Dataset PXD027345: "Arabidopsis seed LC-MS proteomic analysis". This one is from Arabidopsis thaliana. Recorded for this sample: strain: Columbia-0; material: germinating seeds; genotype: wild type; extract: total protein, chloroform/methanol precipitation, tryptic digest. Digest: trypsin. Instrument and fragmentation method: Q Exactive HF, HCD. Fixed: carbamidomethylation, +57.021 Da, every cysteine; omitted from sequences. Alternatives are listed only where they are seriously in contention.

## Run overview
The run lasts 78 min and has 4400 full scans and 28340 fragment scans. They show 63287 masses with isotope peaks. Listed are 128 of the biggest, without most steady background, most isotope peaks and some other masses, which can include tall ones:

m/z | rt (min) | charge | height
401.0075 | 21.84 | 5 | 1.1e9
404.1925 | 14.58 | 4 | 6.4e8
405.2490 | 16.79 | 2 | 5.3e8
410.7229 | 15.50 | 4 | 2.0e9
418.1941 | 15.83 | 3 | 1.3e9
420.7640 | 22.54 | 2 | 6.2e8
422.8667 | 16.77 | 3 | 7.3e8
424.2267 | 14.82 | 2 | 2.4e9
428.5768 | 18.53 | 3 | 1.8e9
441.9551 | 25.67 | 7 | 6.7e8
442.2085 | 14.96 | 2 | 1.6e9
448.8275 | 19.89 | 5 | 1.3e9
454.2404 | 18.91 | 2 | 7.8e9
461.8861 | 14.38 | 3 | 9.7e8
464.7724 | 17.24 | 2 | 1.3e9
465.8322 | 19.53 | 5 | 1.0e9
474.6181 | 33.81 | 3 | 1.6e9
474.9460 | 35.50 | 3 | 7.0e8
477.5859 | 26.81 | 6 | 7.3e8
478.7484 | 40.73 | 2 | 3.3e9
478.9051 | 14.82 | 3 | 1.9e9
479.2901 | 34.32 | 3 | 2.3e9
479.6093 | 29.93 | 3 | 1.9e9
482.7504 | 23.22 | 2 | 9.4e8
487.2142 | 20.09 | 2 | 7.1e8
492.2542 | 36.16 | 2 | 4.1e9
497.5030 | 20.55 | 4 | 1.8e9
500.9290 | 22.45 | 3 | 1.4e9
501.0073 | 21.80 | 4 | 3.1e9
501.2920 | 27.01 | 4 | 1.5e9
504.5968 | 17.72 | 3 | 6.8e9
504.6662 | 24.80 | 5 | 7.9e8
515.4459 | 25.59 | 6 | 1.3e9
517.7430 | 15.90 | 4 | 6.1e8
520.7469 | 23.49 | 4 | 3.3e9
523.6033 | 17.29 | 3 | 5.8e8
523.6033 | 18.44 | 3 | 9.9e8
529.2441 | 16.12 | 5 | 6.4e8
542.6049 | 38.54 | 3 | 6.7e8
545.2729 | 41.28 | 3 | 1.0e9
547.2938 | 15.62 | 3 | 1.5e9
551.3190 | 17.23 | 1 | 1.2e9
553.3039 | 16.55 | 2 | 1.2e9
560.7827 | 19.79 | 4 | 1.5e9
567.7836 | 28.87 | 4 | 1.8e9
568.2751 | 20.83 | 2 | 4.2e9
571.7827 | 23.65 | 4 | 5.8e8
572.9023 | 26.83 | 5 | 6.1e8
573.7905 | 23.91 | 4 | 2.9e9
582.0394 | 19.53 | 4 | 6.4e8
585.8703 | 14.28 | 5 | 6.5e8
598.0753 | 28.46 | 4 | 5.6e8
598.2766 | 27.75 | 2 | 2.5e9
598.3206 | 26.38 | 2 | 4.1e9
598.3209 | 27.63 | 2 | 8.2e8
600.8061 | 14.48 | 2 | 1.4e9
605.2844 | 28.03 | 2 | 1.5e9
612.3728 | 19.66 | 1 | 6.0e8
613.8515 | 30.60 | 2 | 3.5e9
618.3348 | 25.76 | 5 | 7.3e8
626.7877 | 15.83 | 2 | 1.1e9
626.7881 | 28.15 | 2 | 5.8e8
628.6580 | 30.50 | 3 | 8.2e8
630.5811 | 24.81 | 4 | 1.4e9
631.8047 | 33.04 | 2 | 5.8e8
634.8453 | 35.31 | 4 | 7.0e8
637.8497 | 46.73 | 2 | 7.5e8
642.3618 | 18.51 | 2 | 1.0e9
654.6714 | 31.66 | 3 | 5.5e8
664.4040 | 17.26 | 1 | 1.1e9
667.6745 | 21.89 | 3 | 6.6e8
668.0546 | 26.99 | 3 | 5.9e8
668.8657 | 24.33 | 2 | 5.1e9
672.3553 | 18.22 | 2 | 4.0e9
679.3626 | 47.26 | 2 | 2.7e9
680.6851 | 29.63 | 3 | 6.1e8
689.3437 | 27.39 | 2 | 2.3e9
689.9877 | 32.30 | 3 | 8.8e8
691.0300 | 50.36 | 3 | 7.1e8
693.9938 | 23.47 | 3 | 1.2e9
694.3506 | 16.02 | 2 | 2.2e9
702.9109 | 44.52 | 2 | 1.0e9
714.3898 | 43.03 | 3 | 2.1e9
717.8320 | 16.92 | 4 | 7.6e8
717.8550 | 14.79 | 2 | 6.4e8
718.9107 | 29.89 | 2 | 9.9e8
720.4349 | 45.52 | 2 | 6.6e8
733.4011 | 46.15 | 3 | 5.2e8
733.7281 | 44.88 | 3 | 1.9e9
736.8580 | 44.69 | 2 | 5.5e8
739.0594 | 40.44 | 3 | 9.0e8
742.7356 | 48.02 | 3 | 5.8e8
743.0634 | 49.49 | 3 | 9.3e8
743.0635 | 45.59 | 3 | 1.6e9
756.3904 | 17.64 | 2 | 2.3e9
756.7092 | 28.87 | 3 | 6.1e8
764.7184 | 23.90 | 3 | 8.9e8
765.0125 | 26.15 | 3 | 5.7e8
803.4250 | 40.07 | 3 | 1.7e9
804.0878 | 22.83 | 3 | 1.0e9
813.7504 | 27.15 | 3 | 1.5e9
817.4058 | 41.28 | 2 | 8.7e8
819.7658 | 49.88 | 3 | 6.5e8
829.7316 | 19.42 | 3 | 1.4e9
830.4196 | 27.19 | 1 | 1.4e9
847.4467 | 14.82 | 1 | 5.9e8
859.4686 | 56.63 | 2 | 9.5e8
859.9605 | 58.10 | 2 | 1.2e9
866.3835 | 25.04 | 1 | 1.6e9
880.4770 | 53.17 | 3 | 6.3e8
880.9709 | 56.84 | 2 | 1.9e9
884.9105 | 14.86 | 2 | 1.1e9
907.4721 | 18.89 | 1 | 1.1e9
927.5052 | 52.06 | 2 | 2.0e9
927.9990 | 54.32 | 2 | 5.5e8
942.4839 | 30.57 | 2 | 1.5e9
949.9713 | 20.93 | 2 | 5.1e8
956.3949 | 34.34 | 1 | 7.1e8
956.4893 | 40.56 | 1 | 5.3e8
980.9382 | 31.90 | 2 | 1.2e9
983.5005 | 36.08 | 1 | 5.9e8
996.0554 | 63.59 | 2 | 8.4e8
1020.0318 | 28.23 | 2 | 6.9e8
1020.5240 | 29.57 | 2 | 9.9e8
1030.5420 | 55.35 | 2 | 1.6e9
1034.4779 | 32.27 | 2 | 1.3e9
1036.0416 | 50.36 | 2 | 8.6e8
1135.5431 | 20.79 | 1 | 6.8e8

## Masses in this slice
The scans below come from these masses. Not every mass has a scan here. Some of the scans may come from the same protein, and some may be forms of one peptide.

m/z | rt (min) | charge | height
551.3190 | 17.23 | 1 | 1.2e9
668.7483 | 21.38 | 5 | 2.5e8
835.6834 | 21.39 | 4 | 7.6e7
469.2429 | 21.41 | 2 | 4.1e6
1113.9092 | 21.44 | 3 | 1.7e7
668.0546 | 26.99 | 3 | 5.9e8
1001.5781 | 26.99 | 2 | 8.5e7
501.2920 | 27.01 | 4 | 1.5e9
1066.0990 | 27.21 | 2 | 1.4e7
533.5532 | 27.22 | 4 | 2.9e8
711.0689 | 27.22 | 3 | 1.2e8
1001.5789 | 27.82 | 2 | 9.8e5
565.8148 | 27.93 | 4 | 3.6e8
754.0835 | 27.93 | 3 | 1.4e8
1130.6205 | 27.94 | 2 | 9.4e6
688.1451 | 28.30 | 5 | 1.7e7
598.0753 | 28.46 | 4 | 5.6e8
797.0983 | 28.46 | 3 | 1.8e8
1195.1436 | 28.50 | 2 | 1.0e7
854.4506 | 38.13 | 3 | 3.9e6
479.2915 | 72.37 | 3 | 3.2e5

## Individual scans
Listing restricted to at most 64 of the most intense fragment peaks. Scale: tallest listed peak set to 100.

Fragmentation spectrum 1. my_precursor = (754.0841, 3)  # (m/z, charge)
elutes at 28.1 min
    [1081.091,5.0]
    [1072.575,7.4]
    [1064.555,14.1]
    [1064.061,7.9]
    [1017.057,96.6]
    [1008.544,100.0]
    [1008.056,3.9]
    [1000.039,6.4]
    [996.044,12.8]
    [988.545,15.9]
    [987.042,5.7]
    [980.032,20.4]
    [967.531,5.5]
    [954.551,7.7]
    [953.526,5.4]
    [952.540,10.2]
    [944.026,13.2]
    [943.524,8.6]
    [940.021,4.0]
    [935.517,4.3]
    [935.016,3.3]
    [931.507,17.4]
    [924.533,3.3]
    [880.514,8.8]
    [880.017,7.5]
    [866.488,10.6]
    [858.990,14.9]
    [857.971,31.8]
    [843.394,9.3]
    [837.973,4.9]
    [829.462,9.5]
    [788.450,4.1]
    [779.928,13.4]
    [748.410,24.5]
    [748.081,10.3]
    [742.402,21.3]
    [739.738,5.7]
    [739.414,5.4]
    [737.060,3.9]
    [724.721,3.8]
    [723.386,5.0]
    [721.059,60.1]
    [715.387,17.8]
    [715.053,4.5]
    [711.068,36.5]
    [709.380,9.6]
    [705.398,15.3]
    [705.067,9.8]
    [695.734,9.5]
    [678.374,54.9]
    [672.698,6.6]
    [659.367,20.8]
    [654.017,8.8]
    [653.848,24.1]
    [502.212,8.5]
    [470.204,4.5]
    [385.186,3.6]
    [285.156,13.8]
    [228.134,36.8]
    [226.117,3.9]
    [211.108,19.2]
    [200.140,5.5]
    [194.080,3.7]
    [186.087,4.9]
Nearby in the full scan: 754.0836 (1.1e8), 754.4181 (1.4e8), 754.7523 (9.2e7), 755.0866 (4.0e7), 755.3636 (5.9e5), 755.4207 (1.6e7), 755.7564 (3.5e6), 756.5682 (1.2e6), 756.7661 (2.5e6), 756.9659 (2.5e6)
Rank 1: VQGPFGVIRPPLRGQRPQEE (near certain)
Marked peaks:
- internal QG, 186.09
- a2, 200.14
- b2-NH3, 211.11
- internal PQ, 226.12
- b2, 228.13
- b3, 285.16
- y4, 502.21
- y11^2+, 653.85
- y17^3+, 659.37
- y18^3+, 678.37
- y19^3+, 721.06
- y12-NH3^2+, 723.39
- precursor-H2O^3+, 748.08
- precursor-NH3^3+, 748.41
- y13-NH3^2+, 779.93
- y14-NH3^2+, 829.46
- y14^2+, 837.97
- y7, 843.39
- y15-NH3^2+, 857.97
- y15^2+, 866.49
- b16^2+, 880.02
- b16^2+ iso1, 880.51
- y16-NH3^2+, 931.51
- y16^2+, 940.02
- b9, 954.55
- y17-NH3^2+, 980.03
- y17^2+, 988.55
- y18-H2O^2+, 1008.06
- y18-NH3^2+, 1008.54
- y18^2+, 1017.06
- y19-NH3^2+, 1072.58
- y19^2+, 1081.09

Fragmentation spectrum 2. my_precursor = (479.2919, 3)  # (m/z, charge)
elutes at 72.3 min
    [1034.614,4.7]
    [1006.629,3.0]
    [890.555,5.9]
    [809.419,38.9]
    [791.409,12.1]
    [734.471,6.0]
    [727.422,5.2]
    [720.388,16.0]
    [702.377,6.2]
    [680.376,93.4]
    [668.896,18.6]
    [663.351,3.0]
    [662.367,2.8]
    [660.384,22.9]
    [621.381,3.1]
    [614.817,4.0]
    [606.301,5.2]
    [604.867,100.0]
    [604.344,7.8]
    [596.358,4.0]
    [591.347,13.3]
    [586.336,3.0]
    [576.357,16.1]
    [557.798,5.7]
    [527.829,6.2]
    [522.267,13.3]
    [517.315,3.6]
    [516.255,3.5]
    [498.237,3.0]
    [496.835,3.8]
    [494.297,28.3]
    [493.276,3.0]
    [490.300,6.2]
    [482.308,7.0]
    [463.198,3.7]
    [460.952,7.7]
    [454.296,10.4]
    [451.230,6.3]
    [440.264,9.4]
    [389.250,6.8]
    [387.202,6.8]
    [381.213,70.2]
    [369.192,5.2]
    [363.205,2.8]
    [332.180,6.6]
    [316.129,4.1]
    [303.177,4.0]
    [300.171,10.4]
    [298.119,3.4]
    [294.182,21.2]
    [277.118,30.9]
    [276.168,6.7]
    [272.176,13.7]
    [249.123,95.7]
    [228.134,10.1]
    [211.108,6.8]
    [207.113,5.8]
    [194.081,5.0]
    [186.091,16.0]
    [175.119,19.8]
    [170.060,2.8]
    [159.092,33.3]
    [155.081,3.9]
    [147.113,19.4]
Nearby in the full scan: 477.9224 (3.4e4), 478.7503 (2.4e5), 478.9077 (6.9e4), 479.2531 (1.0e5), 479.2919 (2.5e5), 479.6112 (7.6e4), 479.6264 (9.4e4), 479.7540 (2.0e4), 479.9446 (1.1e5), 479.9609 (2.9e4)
Relative to scan 1, this peptide measures about 824.38 Da lighter. Shared peaks include that scan's b2. Shifted by that mass, divided by the ion's charge: scan 1's y15^2+ to 454.30 (y8^2+ here), y16^2+ to 527.83 (y9^2+ here), y17^2+ to 576.36 (y10^2+ here), y18^2+ to 604.87 (y11^2+ here), y19^2+ to 668.90 (y12^2+ here).
Rank 1: VQGPFGVIRPPLR (near certain)
Marked peaks:
- y1, 175.12
- b2-NH3, 211.11
- b2, 228.13
- y8^2+, 454.30
- y4, 482.31
- y9^2+, 527.83
- y10^2+, 576.36
- y11-NH3^2+, 596.36
- y11^2+, 604.87
- y5-NH3, 621.38
- y12-NH3^2+, 660.38
- y12^2+, 668.90
- y6-NH3, 734.47
- y8-NH3, 890.56
Likely also present: FEWISFK/2 at m/z 478.75, with y1 147.11, b2 277.12, y2 294.18, y3 381.21, b3 463.20, y4 494.30, y5 680.38, y6 809.42

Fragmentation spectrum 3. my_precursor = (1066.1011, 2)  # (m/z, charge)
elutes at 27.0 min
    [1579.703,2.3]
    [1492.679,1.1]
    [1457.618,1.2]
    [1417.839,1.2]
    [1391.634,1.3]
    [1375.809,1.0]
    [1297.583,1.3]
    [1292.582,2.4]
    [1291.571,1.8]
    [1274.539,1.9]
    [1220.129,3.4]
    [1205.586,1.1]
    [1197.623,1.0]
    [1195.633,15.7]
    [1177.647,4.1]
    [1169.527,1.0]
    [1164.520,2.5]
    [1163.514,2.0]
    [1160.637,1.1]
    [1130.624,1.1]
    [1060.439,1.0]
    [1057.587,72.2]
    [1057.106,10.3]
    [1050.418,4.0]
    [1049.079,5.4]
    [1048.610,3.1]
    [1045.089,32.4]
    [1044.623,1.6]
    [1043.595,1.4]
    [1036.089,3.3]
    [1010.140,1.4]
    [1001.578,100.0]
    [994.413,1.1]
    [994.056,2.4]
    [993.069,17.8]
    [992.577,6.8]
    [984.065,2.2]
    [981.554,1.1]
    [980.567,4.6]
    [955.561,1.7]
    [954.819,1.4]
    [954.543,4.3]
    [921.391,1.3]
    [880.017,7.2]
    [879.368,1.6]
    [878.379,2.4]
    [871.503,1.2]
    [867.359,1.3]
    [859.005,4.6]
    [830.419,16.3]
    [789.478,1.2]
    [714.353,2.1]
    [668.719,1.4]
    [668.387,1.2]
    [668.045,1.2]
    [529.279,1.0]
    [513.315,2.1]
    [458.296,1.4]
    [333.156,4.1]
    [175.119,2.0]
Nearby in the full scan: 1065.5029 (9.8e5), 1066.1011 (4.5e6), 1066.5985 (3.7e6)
Relative to scan 1, this peptide measures about 129.04 Da lighter. Shared peaks include scan 1's b9 and b16^2+. Moved by the same mass: that scan's y7 to 714.35 (y6 here).
Rank 1: VQGPFGVIRPPLRGQRPQE (likely)
Marked peaks:
- b5, 529.28
- y6, 714.35
- b16-NH3^2+, 871.50
- b16^2+, 880.02
- b9, 954.54
- b18-NH3^2+, 984.07
- b18^2+, 992.58
- precursor-H2O^2+, 1057.11
- precursor-NH3^2+, 1057.59
- y10, 1177.65
- b13, 1417.84

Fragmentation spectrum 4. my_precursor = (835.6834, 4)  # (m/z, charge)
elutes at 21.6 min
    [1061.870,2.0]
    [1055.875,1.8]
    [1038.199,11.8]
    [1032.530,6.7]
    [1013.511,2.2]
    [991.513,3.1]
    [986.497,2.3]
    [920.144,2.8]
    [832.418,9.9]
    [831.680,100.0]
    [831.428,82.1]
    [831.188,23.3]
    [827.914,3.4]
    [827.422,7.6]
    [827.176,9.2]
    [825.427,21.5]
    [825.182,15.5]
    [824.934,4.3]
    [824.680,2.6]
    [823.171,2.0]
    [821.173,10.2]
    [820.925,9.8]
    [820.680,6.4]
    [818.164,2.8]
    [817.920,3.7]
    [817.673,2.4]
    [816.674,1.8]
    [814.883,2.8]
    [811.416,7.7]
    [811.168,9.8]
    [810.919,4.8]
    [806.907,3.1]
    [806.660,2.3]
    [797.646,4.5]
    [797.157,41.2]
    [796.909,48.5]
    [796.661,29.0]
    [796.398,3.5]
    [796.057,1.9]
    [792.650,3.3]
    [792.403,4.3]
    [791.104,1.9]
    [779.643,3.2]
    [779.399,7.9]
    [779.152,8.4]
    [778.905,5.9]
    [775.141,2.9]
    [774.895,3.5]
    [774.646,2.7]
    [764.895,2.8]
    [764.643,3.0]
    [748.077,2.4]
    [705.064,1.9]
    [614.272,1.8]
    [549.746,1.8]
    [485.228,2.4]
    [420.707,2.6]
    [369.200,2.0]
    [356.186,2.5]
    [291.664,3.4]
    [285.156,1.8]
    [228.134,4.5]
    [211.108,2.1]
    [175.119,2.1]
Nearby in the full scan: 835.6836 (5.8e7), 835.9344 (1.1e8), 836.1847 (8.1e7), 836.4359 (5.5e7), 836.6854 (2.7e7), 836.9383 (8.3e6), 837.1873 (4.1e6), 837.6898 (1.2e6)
Against scan 1, this peptide measures about 1079.47 Da heavier. The peaks in common include that scan's b2 and b3. Moved by the same mass, divided by the ion's charge: that scan's y18^3+ to 1038.20 (y27^3+ here).
Rank 1: VQGPFGVIRPPLRGQRPQEEEEEEGRHGR (very likely)
Marked peaks:
- y1, 175.12
- b2-NH3, 211.11
- b2, 228.13
- b3, 285.16
- y5^2+, 291.66
- y6^2+, 356.19
- y3, 369.20
- y7^2+, 420.71
- y8^2+, 485.23
- y9^2+, 549.75
- y10^2+, 614.27
- b19^3+, 705.06
- b20^3+, 748.08
- y26^4+, 764.64
- y26^4+ iso1, 764.90
- y27^4+, 778.91
- y27^4+ iso1, 779.15
- y27^4+ iso2, 779.40
- y27^4+ iso3, 779.64
- y20^3+, 796.06
- y20^3+ iso1, 796.40
- y28^4+, 810.92
- y28^4+ iso1, 811.17
- y28^4+ iso2, 811.42
- precursor-H2O^4+, 831.19
- precursor-NH3^4+, 831.43
- precursor-NH3^4+ iso1, 831.68
- b24^3+, 920.14
- y27^3+, 1038.20
- b28^3+, 1055.88

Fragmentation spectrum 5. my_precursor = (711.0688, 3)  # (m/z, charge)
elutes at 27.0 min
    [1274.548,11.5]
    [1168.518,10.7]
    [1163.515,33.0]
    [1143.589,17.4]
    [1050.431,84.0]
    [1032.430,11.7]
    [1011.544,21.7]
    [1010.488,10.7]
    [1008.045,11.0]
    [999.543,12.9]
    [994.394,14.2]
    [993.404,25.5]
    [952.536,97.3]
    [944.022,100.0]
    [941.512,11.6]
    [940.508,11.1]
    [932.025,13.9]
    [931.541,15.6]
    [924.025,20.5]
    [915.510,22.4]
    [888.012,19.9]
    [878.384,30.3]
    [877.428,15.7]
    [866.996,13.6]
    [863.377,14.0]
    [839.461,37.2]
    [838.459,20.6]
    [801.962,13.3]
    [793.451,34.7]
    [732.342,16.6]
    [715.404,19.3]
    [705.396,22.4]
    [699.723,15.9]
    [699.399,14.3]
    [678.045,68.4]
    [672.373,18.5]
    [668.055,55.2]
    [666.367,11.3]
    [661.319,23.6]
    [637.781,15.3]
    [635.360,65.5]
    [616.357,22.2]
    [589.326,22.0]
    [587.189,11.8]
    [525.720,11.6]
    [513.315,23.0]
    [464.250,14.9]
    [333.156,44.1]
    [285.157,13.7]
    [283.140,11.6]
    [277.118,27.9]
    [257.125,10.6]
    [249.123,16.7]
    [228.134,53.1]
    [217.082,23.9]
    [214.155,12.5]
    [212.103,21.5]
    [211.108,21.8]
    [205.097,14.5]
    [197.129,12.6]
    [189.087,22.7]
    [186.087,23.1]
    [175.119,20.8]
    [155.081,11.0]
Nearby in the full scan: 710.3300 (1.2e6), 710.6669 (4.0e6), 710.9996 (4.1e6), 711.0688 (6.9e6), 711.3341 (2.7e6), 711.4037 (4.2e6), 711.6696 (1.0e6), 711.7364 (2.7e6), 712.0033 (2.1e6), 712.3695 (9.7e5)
Relative to scan 1, the neutral mass is about 129.05 Da lighter. Shared peaks include that scan's b2 and b3. Moved by the same mass, divided by the ion's charge: that scan's y11^2+ to 589.33 (y10^2+ here), y17^2+ to 924.03 (y16^2+ here), y17^3+ to 616.36 (y16^3+ here), y18^2+ to 952.54 (y17^2+ here), y18^3+ to 635.36 (y17^3+ here).
Rank 1: VQGPFGVIRPPLRGQRPQE (toss-up)
Marked peaks:
- b2-NH3, 211.11
- b2, 228.13
- internal QGP, 283.14
- b3, 285.16
- y10^2+, 589.33
- y16^3+, 616.36
- y17^3+, 635.36
- y18^3+, 678.05
- precursor-NH3^3+, 705.40
- y12-NH3^2+, 715.40
- b15-NH3^2+, 793.45
- b15^2+, 801.96
- y16-NH3^2+, 915.51
- y16^2+, 924.03
- y17-NH3^2+, 944.02
- y17^2+, 952.54
- y18-NH3^2+, 1008.05

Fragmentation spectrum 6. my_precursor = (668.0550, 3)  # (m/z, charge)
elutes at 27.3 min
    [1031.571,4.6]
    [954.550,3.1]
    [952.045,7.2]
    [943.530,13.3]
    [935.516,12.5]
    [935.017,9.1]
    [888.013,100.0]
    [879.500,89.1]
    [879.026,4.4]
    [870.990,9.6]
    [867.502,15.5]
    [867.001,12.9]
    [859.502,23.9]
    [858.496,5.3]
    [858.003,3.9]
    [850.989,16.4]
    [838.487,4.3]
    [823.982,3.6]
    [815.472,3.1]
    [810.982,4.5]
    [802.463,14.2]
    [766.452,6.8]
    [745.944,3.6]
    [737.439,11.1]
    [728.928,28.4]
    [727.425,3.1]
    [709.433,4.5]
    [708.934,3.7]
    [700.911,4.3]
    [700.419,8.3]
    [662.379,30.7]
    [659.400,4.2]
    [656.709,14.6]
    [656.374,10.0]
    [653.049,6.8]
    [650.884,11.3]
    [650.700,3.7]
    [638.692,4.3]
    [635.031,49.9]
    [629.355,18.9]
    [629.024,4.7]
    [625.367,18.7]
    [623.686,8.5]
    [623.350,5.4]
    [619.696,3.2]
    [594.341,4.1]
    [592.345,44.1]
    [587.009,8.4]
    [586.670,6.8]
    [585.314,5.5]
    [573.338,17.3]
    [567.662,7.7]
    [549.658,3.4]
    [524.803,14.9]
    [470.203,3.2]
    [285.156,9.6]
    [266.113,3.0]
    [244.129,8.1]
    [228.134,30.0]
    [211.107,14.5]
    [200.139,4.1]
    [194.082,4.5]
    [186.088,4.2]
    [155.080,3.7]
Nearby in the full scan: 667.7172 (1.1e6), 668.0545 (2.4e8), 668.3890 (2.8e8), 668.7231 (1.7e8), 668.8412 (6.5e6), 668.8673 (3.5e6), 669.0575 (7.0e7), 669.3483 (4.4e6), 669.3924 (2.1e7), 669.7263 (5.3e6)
Compared with scan 1, the neutral mass is about 258.09 Da lighter. Shared peaks include that scan's b2, b3 and b9. Shifted by that mass, divided by the ion's charge: scan 1's y4 to 244.13 (y2 here), y7 to 585.31 (y5 here), y11^2+ to 524.80 (y9^2+ here), y14^2+ to 708.93 (y12^2+ here), y15^2+ to 737.44 (y13^2+ here).
Rank 1: VQGPFGVIRPPLRGQRPQ (near certain)
Marked peaks:
- internal GP, 155.08
- internal QG, 186.09
- a2, 200.14
- b2-NH3, 211.11
- b2, 228.13
- y2, 244.13
- b3, 285.16
- y9^2+, 524.80
- y15^3+, 573.34
- y5, 585.31
- y16^3+, 592.35
- y10-NH3^2+, 594.34
- y17^3+, 635.03
- y11-NH3^2+, 650.88
- y11^2+, 659.40
- precursor-NH3^3+, 662.38
- b13-H2O^2+, 700.42
- b13-NH3^2+, 700.91
- y12^2+, 708.93
- b13^2+, 709.43
- b14-H2O^2+, 728.93
- y13^2+, 737.44
- y14-NH3^2+, 802.46
- y14^2+, 810.98
- y15-NH3^2+, 850.99
- y15^2+, 859.50
- y16-NH3^2+, 879.50
- y16^2+, 888.01
- y17-NH3^2+, 943.53
- y17^2+, 952.05
- b9, 954.55
- y9-NH3, 1031.57

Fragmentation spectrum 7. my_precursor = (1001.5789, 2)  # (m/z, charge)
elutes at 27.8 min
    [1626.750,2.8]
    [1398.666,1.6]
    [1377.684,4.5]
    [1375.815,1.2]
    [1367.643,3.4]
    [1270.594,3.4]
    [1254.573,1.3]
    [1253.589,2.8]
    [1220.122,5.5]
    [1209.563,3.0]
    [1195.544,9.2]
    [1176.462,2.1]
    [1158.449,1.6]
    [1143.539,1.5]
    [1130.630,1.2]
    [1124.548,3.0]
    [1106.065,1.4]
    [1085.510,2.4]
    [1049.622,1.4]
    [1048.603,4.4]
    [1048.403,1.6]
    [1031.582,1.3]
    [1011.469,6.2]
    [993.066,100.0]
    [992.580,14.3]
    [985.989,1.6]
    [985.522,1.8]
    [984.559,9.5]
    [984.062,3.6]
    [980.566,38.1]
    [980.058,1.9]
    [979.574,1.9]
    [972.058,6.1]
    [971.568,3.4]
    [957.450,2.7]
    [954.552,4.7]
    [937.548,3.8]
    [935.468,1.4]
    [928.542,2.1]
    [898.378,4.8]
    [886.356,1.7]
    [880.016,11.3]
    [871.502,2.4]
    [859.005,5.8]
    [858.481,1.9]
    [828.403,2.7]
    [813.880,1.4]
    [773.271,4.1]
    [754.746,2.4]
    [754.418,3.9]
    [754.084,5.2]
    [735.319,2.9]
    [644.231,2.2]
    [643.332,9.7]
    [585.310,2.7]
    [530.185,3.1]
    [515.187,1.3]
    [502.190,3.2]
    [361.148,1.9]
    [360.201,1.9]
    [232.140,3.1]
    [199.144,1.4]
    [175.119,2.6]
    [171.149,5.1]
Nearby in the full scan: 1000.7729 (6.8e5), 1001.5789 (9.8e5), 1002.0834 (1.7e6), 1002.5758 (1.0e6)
Against scan 1, this peptide measures about 258.09 Da lighter. Shared peaks include scan 1's b9 and b16^2+. Moved by the same mass: scan 1's y7 to 585.31 (y5 here).
Rank 1: VQGPFGVIRPPLRGQRPQ (toss-up)
Marked peaks:
- y5, 585.31
- b16-NH3^2+, 871.50
- b16^2+, 880.02
- b17^2+, 928.54
- b9, 954.55
- precursor-H2O^2+, 992.58
- precursor-NH3^2+, 993.07
- y9-NH3, 1031.58
- y9, 1048.60

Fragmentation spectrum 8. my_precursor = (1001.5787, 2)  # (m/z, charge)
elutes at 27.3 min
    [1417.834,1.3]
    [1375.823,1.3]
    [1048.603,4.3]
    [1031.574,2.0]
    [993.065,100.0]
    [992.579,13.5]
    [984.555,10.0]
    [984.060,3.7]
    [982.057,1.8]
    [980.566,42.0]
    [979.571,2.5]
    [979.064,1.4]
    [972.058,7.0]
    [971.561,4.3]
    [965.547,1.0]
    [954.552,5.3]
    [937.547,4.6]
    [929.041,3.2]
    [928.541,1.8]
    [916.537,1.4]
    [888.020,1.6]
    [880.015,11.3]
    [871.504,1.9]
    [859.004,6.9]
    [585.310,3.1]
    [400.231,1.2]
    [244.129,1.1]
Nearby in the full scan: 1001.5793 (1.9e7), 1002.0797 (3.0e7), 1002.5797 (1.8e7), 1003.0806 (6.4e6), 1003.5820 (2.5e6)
Same neutral mass as scan 6, in a different charge state and at about the same time. The peaks in common include that scan's b9, y2, y5 and y16^2+.
Rank 1: VQGPFGVIRPPLRGQRPQ (very likely)
Marked peaks:
- y2, 244.13
- y3, 400.23
- y5, 585.31
- b16-NH3^2+, 871.50
- b16^2+, 880.02
- y16^2+, 888.02
- b17^2+, 928.54
- b17^2+ iso1, 929.04
- b9, 954.55
- precursor-H2O^2+, 992.58
- precursor-NH3^2+, 993.07
- y9-NH3, 1031.57
- y9, 1048.60
- b13, 1417.83

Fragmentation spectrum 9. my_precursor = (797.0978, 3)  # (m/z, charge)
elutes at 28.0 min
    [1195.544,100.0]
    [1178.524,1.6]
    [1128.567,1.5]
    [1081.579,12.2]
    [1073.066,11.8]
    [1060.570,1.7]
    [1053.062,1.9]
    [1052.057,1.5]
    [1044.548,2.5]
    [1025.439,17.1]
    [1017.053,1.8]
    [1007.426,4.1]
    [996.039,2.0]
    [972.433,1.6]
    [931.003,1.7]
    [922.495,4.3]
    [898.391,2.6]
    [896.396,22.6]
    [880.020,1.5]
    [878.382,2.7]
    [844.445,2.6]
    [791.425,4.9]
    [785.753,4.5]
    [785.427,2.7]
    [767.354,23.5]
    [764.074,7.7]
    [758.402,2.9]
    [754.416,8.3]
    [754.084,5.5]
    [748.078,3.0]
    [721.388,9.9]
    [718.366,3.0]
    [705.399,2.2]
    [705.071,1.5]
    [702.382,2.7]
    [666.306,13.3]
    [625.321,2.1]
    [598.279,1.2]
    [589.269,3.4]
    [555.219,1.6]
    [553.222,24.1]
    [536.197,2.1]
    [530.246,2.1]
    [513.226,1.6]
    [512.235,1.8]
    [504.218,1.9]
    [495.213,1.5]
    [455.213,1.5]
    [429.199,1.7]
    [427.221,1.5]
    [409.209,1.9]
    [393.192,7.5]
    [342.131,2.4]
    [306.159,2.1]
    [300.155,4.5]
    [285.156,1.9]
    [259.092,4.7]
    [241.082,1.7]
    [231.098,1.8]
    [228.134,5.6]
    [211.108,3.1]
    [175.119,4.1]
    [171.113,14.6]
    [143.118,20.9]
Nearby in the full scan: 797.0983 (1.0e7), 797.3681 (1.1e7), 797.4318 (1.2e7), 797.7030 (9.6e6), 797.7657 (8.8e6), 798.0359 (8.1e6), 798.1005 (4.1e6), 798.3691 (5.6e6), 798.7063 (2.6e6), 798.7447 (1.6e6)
Against scan 1, this peptide measures about 129.04 Da heavier. Recurring here: that scan's b2, b3 and b16^2+. Moved by the same mass, divided by the ion's charge: scan 1's y7 to 972.43 (y8 here), y11^2+ to 718.37 (y12^2+ here), y15^2+ to 931.00 (y16^2+ here), y17^2+ to 1053.06 (y18^2+ here), y17^3+ to 702.38 (y18^3+ here).
Rank 1: VQGPFGVIRPPLRGQRPQEEE (very likely)
Marked peaks:
- b2-NH3, 211.11
- b2, 228.13
- y2-H2O, 259.09
- b3, 285.16
- y18^3+, 702.38
- y12^2+, 718.37
- y19^3+, 721.39
- y20^3+, 764.07
- precursor-NH3^3+, 791.43
- y14-NH3^2+, 844.45
- b16^2+, 880.02
- y7-NH3, 898.39
- y16-NH3^2+, 922.50
- y16^2+, 931.00
- y8, 972.43
- y17-NH3^2+, 996.04
- y18-NH3^2+, 1044.55
- y18^2+, 1053.06
- y19-NH3^2+, 1073.07
- y19^2+, 1081.58

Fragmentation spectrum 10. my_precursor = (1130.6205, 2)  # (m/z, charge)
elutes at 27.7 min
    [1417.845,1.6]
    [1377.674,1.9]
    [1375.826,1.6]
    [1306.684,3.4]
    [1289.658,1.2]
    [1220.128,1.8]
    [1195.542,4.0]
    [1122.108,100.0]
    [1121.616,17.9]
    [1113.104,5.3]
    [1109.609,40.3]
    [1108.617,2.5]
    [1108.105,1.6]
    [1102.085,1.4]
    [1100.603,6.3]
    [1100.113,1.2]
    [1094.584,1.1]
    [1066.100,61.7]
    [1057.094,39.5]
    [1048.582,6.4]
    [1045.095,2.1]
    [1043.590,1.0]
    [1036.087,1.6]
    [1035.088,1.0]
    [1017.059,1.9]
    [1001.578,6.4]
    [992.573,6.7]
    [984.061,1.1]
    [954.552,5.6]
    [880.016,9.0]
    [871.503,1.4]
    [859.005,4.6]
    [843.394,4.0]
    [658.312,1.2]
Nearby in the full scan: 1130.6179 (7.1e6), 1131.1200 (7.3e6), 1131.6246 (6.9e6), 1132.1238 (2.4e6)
Same neutral mass as scan 1, at another charge and at about the same time. Recurring here: scan 1's b9, b16^2+, y7 and y18^2+.
Rank 1: VQGPFGVIRPPLRGQRPQEE (very likely)
Marked peaks:
- y5, 658.31
- y7, 843.39
- b16-NH3^2+, 871.50
- b16^2+, 880.02
- b9, 954.55
- b18-NH3^2+, 984.06
- b18^2+, 992.57
- y18^2+, 1017.06
- b19-NH3^2+, 1048.58
- b19^2+, 1057.09
- precursor-H2O^2+, 1121.62
- precursor-NH3^2+, 1122.11
- y11-NH3, 1289.66
- y11, 1306.68
- b13, 1417.85

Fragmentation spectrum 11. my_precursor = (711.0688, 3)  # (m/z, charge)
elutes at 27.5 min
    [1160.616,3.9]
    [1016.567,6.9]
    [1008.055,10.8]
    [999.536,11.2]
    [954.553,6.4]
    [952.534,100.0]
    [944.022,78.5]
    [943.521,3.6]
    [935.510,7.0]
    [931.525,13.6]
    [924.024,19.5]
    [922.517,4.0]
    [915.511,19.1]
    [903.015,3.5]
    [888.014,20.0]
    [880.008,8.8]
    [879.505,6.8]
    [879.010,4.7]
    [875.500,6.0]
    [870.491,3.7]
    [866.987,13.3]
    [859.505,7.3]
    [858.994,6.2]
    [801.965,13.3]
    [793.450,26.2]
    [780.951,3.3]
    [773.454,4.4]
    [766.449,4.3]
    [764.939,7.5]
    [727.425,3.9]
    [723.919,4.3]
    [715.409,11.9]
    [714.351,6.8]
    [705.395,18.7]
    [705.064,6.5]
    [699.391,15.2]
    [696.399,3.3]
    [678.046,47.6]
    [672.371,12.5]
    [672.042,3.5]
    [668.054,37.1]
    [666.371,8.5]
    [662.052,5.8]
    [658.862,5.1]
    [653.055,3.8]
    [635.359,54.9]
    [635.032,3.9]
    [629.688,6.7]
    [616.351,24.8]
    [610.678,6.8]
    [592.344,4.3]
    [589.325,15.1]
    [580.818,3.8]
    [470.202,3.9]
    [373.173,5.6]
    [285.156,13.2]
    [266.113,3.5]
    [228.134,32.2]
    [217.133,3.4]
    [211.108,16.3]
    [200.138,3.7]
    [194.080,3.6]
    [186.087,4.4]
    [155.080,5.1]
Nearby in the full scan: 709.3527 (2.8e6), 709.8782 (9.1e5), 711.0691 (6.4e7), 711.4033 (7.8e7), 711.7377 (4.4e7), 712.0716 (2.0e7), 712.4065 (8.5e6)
Compared with scan 6, the neutral mass is about 129.04 Da heavier. Recurring here: scan 6's b2, b3 and b9. Moved by the same mass, divided by the ion's charge: scan 6's y2 to 373.17 (y3 here), y5 to 714.35 (y6 here), y9^2+ to 589.33 (y10^2+ here), y11^2+ to 723.92 (y12^2+ here), y12^2+ to 773.45 (y13^2+ here).
Rank 1: VQGPFGVIRPPLRGQRPQE (near certain)
Marked peaks:
- internal GP, 155.08
- internal QG, 186.09
- a2, 200.14
- b2-NH3, 211.11
- b2, 228.13
- b3, 285.16
- y3, 373.17
- y10-NH3^2+, 580.82
- y10^2+, 589.33
- y16^3+, 616.35
- y17^3+, 635.36
- y11-NH3^2+, 658.86
- y18^3+, 678.05
- precursor-H2O^3+, 705.06
- precursor-NH3^3+, 705.40
- y6, 714.35
- y12-NH3^2+, 715.41
- y12^2+, 723.92
- y13-NH3^2+, 764.94
- y13^2+, 773.45
- b15-NH3^2+, 793.45
- b15^2+, 801.97
- y15-NH3^2+, 866.99
- y15^2+, 875.50
- b16^2+, 880.01
- y16-NH3^2+, 915.51
- y16^2+, 924.02
- y17-H2O^2+, 943.52
- y17-NH3^2+, 944.02
- y17^2+, 952.53
- b9, 954.55
- y18-NH3^2+, 1008.06
- y18^2+, 1016.57
- y10-NH3, 1160.62

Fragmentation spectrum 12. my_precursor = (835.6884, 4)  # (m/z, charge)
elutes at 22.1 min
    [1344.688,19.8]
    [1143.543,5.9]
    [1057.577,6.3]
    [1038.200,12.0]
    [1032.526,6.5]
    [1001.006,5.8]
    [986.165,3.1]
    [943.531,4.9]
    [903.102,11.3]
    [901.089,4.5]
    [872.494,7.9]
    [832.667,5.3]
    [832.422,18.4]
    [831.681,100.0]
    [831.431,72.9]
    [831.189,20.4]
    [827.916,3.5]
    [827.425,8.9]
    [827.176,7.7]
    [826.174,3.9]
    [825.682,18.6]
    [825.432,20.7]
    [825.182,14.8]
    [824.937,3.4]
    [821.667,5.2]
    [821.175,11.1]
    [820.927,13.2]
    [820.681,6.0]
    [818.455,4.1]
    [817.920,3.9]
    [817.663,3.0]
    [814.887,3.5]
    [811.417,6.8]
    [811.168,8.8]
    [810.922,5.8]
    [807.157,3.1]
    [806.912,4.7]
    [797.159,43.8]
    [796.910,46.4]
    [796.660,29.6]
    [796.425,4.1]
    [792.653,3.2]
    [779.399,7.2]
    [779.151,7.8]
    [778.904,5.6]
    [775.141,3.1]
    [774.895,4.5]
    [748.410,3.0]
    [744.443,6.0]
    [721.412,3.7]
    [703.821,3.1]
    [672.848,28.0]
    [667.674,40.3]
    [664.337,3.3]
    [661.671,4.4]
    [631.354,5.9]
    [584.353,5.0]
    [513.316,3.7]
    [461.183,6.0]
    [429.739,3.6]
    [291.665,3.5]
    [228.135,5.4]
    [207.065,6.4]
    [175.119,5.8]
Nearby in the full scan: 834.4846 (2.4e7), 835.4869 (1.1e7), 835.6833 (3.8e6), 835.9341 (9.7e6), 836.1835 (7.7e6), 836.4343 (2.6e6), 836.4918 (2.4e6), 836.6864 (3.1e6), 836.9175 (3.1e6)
The same precursor as scan 4. Shared peaks include scan 4's b2, y1, y5^2+, y27^3+ and y27^4+.
Rank 1: VQGPFGVIRPPLRGQRPQEEEEEEGRHGR (toss-up)
Marked peaks:
- y1, 175.12
- b2, 228.14
- y5^2+, 291.67
- y27^4+, 778.90
- y27^4+ iso1, 779.15
- y27^4+ iso2, 779.40
- precursor-H2O^4+, 831.19
- precursor-NH3^4+, 831.43
- precursor-NH3^4+ iso1, 831.68
- y27^3+, 1038.20

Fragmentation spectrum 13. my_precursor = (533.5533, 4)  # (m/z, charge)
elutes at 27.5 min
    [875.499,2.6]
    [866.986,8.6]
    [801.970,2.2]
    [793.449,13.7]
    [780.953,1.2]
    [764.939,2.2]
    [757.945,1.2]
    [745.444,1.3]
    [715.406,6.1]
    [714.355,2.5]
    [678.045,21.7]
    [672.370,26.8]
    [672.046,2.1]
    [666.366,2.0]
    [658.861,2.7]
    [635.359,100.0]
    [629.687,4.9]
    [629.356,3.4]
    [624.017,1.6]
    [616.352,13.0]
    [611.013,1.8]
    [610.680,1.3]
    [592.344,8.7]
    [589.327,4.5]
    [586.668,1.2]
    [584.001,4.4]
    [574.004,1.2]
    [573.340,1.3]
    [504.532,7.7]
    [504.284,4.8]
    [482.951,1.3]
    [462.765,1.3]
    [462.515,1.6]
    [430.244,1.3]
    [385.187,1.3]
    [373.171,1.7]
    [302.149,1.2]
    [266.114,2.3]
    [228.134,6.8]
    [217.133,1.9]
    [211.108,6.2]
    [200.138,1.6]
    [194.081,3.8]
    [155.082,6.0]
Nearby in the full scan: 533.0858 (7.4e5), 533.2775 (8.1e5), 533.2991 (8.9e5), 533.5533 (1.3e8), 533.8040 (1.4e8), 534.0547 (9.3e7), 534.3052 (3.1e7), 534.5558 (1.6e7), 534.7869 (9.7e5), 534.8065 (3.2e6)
Same neutral mass as scan 11, in a different charge state and at about the same time. Shared peaks include that scan's b15^2+, y3, y6, y10^2+, y15^2+, y16^3+, y17^3+ and y18^3+.
Rank 1: VQGPFGVIRPPLRGQRPQE (near certain)
Marked peaks:
- internal GP, 155.08
- a2, 200.14
- b2-NH3, 211.11
- b2, 228.13
- internal GPF, 302.15
- y3, 373.17
- y16^4+, 462.52
- y16^4+ iso1, 462.77
- y12^3+, 482.95
- y15^3+, 584.00
- y10^2+, 589.33
- y16^3+, 616.35
- y17^3+, 635.36
- y11-NH3^2+, 658.86
- y18^3+, 678.05
- y6, 714.36
- y12-NH3^2+, 715.41
- y13-NH3^2+, 764.94
- b15-NH3^2+, 793.45
- b15^2+, 801.97
- y15-NH3^2+, 866.99
- y15^2+, 875.50

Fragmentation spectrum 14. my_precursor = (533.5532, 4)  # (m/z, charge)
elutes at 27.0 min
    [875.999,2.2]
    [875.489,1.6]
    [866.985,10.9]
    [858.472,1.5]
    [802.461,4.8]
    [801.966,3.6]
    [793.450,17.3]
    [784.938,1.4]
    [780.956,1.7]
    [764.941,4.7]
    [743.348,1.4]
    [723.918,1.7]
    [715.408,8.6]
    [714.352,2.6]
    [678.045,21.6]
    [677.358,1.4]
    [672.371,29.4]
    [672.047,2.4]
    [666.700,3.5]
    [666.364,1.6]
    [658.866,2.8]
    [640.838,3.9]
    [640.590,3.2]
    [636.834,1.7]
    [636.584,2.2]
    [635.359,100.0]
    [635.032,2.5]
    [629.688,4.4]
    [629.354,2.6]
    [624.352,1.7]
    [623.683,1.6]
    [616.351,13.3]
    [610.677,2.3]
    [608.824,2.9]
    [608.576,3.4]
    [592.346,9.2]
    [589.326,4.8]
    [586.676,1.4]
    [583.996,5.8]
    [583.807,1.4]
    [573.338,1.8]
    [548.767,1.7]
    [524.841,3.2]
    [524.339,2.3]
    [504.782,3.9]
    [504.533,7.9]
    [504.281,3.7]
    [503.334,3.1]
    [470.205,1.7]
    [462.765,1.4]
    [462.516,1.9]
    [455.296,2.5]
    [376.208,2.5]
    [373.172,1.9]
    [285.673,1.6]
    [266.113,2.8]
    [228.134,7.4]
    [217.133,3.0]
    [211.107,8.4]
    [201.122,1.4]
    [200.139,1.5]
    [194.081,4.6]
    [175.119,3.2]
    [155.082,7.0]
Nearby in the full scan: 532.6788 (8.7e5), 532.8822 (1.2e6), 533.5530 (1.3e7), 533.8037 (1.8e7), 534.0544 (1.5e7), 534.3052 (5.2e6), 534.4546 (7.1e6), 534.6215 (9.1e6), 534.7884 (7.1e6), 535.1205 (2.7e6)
Same precursor as scan 13. Recurring here: that scan's y6, y10^2+, y15^2+, y15^3+, y16^3+, y16^4+, y17^3+ and y18^3+.
Rank 1: VQGPFGVIRPPLRGQRPQE (near certain)
Marked peaks:
- internal GP, 155.08
- a2, 200.14
- b2-NH3, 211.11
- b2, 228.13
- y3, 373.17
- y16^4+, 462.52
- y16^4+ iso1, 462.77
- y15^3+, 584.00
- y10^2+, 589.33
- y16^3+, 616.35
- y17^3+, 635.36
- y11-NH3^2+, 658.87
- y18^3+, 678.05
- y6, 714.35
- y12-NH3^2+, 715.41
- y12^2+, 723.92
- y13-NH3^2+, 764.94
- b15-NH3^2+, 793.45
- b15^2+, 801.97
- b15^2+ iso1, 802.46
- y15-NH3^2+, 866.99
- y15^2+, 875.49

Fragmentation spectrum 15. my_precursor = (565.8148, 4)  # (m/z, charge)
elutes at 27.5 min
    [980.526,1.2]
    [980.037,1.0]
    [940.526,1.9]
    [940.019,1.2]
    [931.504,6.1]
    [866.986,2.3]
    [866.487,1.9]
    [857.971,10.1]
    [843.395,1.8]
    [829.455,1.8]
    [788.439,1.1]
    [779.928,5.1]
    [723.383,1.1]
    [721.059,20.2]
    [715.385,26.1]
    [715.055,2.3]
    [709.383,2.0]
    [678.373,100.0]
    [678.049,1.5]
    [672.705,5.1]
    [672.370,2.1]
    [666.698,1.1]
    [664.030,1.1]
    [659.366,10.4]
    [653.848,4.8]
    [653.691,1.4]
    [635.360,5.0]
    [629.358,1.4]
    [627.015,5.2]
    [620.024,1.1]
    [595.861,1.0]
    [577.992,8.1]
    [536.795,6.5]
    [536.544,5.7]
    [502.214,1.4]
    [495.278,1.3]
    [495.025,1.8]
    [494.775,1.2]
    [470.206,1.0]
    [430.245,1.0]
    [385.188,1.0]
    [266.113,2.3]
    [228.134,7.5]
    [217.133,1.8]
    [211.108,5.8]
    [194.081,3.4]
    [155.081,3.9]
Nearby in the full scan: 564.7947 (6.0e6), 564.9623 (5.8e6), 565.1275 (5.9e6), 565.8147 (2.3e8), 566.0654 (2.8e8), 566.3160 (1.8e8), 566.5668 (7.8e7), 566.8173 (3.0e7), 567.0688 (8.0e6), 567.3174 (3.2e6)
Same neutral mass as scan 1, in a different charge state. Shared peaks include that scan's y4, y7, y11^2+, y15^2+, y16^2+, y17^3+, y18^3+ and y19^3+.
Rank 1: VQGPFGVIRPPLRGQRPQEE (very likely)
Marked peaks:
- internal GP, 155.08
- b2-NH3, 211.11
- b2, 228.13
- y17^4+, 494.78
- y17^4+ iso1, 495.03
- y17^4+ iso2, 495.28
- y4, 502.21
- y15^3+, 577.99
- y16^3+, 627.02
- y11^2+, 653.85
- y17^3+, 659.37
- y18^3+, 678.37
- y19^3+, 721.06
- y12-NH3^2+, 723.38
- y13-NH3^2+, 779.93
- y13^2+, 788.44
- y14-NH3^2+, 829.46
- y7, 843.40
- y15-NH3^2+, 857.97
- y15^2+, 866.49
- y15^2+ iso1, 866.99
- y16-NH3^2+, 931.50
- y16^2+, 940.02
- y16^2+ iso1, 940.53
- y17-NH3^2+, 980.04

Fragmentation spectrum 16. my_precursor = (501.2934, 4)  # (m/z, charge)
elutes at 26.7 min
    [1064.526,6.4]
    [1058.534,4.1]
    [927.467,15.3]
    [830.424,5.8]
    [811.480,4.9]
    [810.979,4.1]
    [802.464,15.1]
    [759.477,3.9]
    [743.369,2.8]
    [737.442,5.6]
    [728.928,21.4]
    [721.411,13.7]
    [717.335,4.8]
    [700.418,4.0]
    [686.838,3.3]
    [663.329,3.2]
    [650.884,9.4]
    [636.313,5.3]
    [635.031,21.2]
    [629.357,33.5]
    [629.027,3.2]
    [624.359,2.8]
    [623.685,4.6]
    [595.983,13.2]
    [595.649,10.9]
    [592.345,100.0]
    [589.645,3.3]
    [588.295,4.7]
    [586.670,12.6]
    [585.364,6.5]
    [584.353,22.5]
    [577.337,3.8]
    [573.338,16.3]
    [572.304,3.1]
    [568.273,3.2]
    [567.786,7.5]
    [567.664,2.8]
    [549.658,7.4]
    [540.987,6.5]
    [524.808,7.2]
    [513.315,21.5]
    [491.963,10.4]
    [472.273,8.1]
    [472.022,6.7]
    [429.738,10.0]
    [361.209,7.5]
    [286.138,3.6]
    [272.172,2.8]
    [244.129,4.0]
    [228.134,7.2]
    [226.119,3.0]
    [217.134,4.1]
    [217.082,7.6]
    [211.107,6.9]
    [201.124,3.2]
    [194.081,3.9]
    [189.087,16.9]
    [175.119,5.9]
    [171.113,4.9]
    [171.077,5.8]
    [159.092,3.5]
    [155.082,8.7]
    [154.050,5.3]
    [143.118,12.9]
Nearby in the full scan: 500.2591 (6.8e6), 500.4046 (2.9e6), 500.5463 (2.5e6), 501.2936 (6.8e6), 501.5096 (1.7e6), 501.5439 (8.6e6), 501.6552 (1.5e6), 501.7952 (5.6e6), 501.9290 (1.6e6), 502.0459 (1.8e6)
The same neutral mass as scan 6, at another charge. Shared peaks include scan 6's b2, y2, y9^2+, y13^2+, y14^2+, y15^3+, y16^3+ and y17^3+.
Rank 1: VQGPFGVIRPPLRGQRPQ (very likely)
Marked peaks:
- internal GP, 155.08
- b2-NH3, 211.11
- y2-H2O, 226.12
- b2, 228.13
- y2, 244.13
- y13^3+, 491.96
- y9^2+, 524.81
- y14^3+, 540.99
- y15^3+, 573.34
- y16^3+, 592.35
- y17^3+, 635.03
- y11-NH3^2+, 650.88
- b13-H2O^2+, 700.42
- b14-H2O^2+, 728.93
- y13^2+, 737.44
- y14-NH3^2+, 802.46
- y14^2+, 810.98
- y14^2+ iso1, 811.48

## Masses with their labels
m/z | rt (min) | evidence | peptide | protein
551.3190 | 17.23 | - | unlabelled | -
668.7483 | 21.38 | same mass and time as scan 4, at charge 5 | VQGPFGVIRPPLRGQRPQEEEEEEGRHGR | CRA1
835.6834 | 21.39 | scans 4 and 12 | VQGPFGVIRPPLRGQRPQEEEEEEGRHGR | CRA1
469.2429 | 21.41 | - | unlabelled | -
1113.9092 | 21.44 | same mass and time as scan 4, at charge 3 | VQGPFGVIRPPLRGQRPQEEEEEEGRHGR | CRA1
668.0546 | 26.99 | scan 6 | VQGPFGVIRPPLRGQRPQ | CRA1
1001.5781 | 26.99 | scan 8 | VQGPFGVIRPPLRGQRPQ | CRA1
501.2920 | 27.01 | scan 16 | VQGPFGVIRPPLRGQRPQ | CRA1
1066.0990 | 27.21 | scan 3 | VQGPFGVIRPPLRGQRPQE (uncertain) | CRA1, if the peptide is right
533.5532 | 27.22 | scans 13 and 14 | VQGPFGVIRPPLRGQRPQE | CRA1
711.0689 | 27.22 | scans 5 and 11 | VQGPFGVIRPPLRGQRPQE | CRA1
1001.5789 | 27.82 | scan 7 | VQGPFGVIRPPLRGQRPQ (uncertain) | CRA1, if the peptide is right
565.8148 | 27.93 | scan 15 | VQGPFGVIRPPLRGQRPQEE | CRA1
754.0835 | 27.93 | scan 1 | VQGPFGVIRPPLRGQRPQEE | CRA1
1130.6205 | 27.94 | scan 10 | VQGPFGVIRPPLRGQRPQEE | CRA1
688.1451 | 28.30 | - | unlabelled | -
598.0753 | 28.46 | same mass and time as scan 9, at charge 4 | VQGPFGVIRPPLRGQRPQEEE | CRA1
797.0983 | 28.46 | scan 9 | VQGPFGVIRPPLRGQRPQEEE | CRA1
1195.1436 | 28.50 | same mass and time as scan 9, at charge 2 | VQGPFGVIRPPLRGQRPQEEE | CRA1
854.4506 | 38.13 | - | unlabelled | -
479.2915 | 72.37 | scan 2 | VQGPFGVIRPPLR | CRA1

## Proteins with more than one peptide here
- Scans 1, 2, 4, 6, 8, 9, 10, 11, 13, 14, 15 and 16: 6 peptides of 12S seed storage protein CRA1 (CRA1, P15455). These scans cover residues 251-279 of its 472 residues. Scans 3, 5, 7 and 12 may belong here too.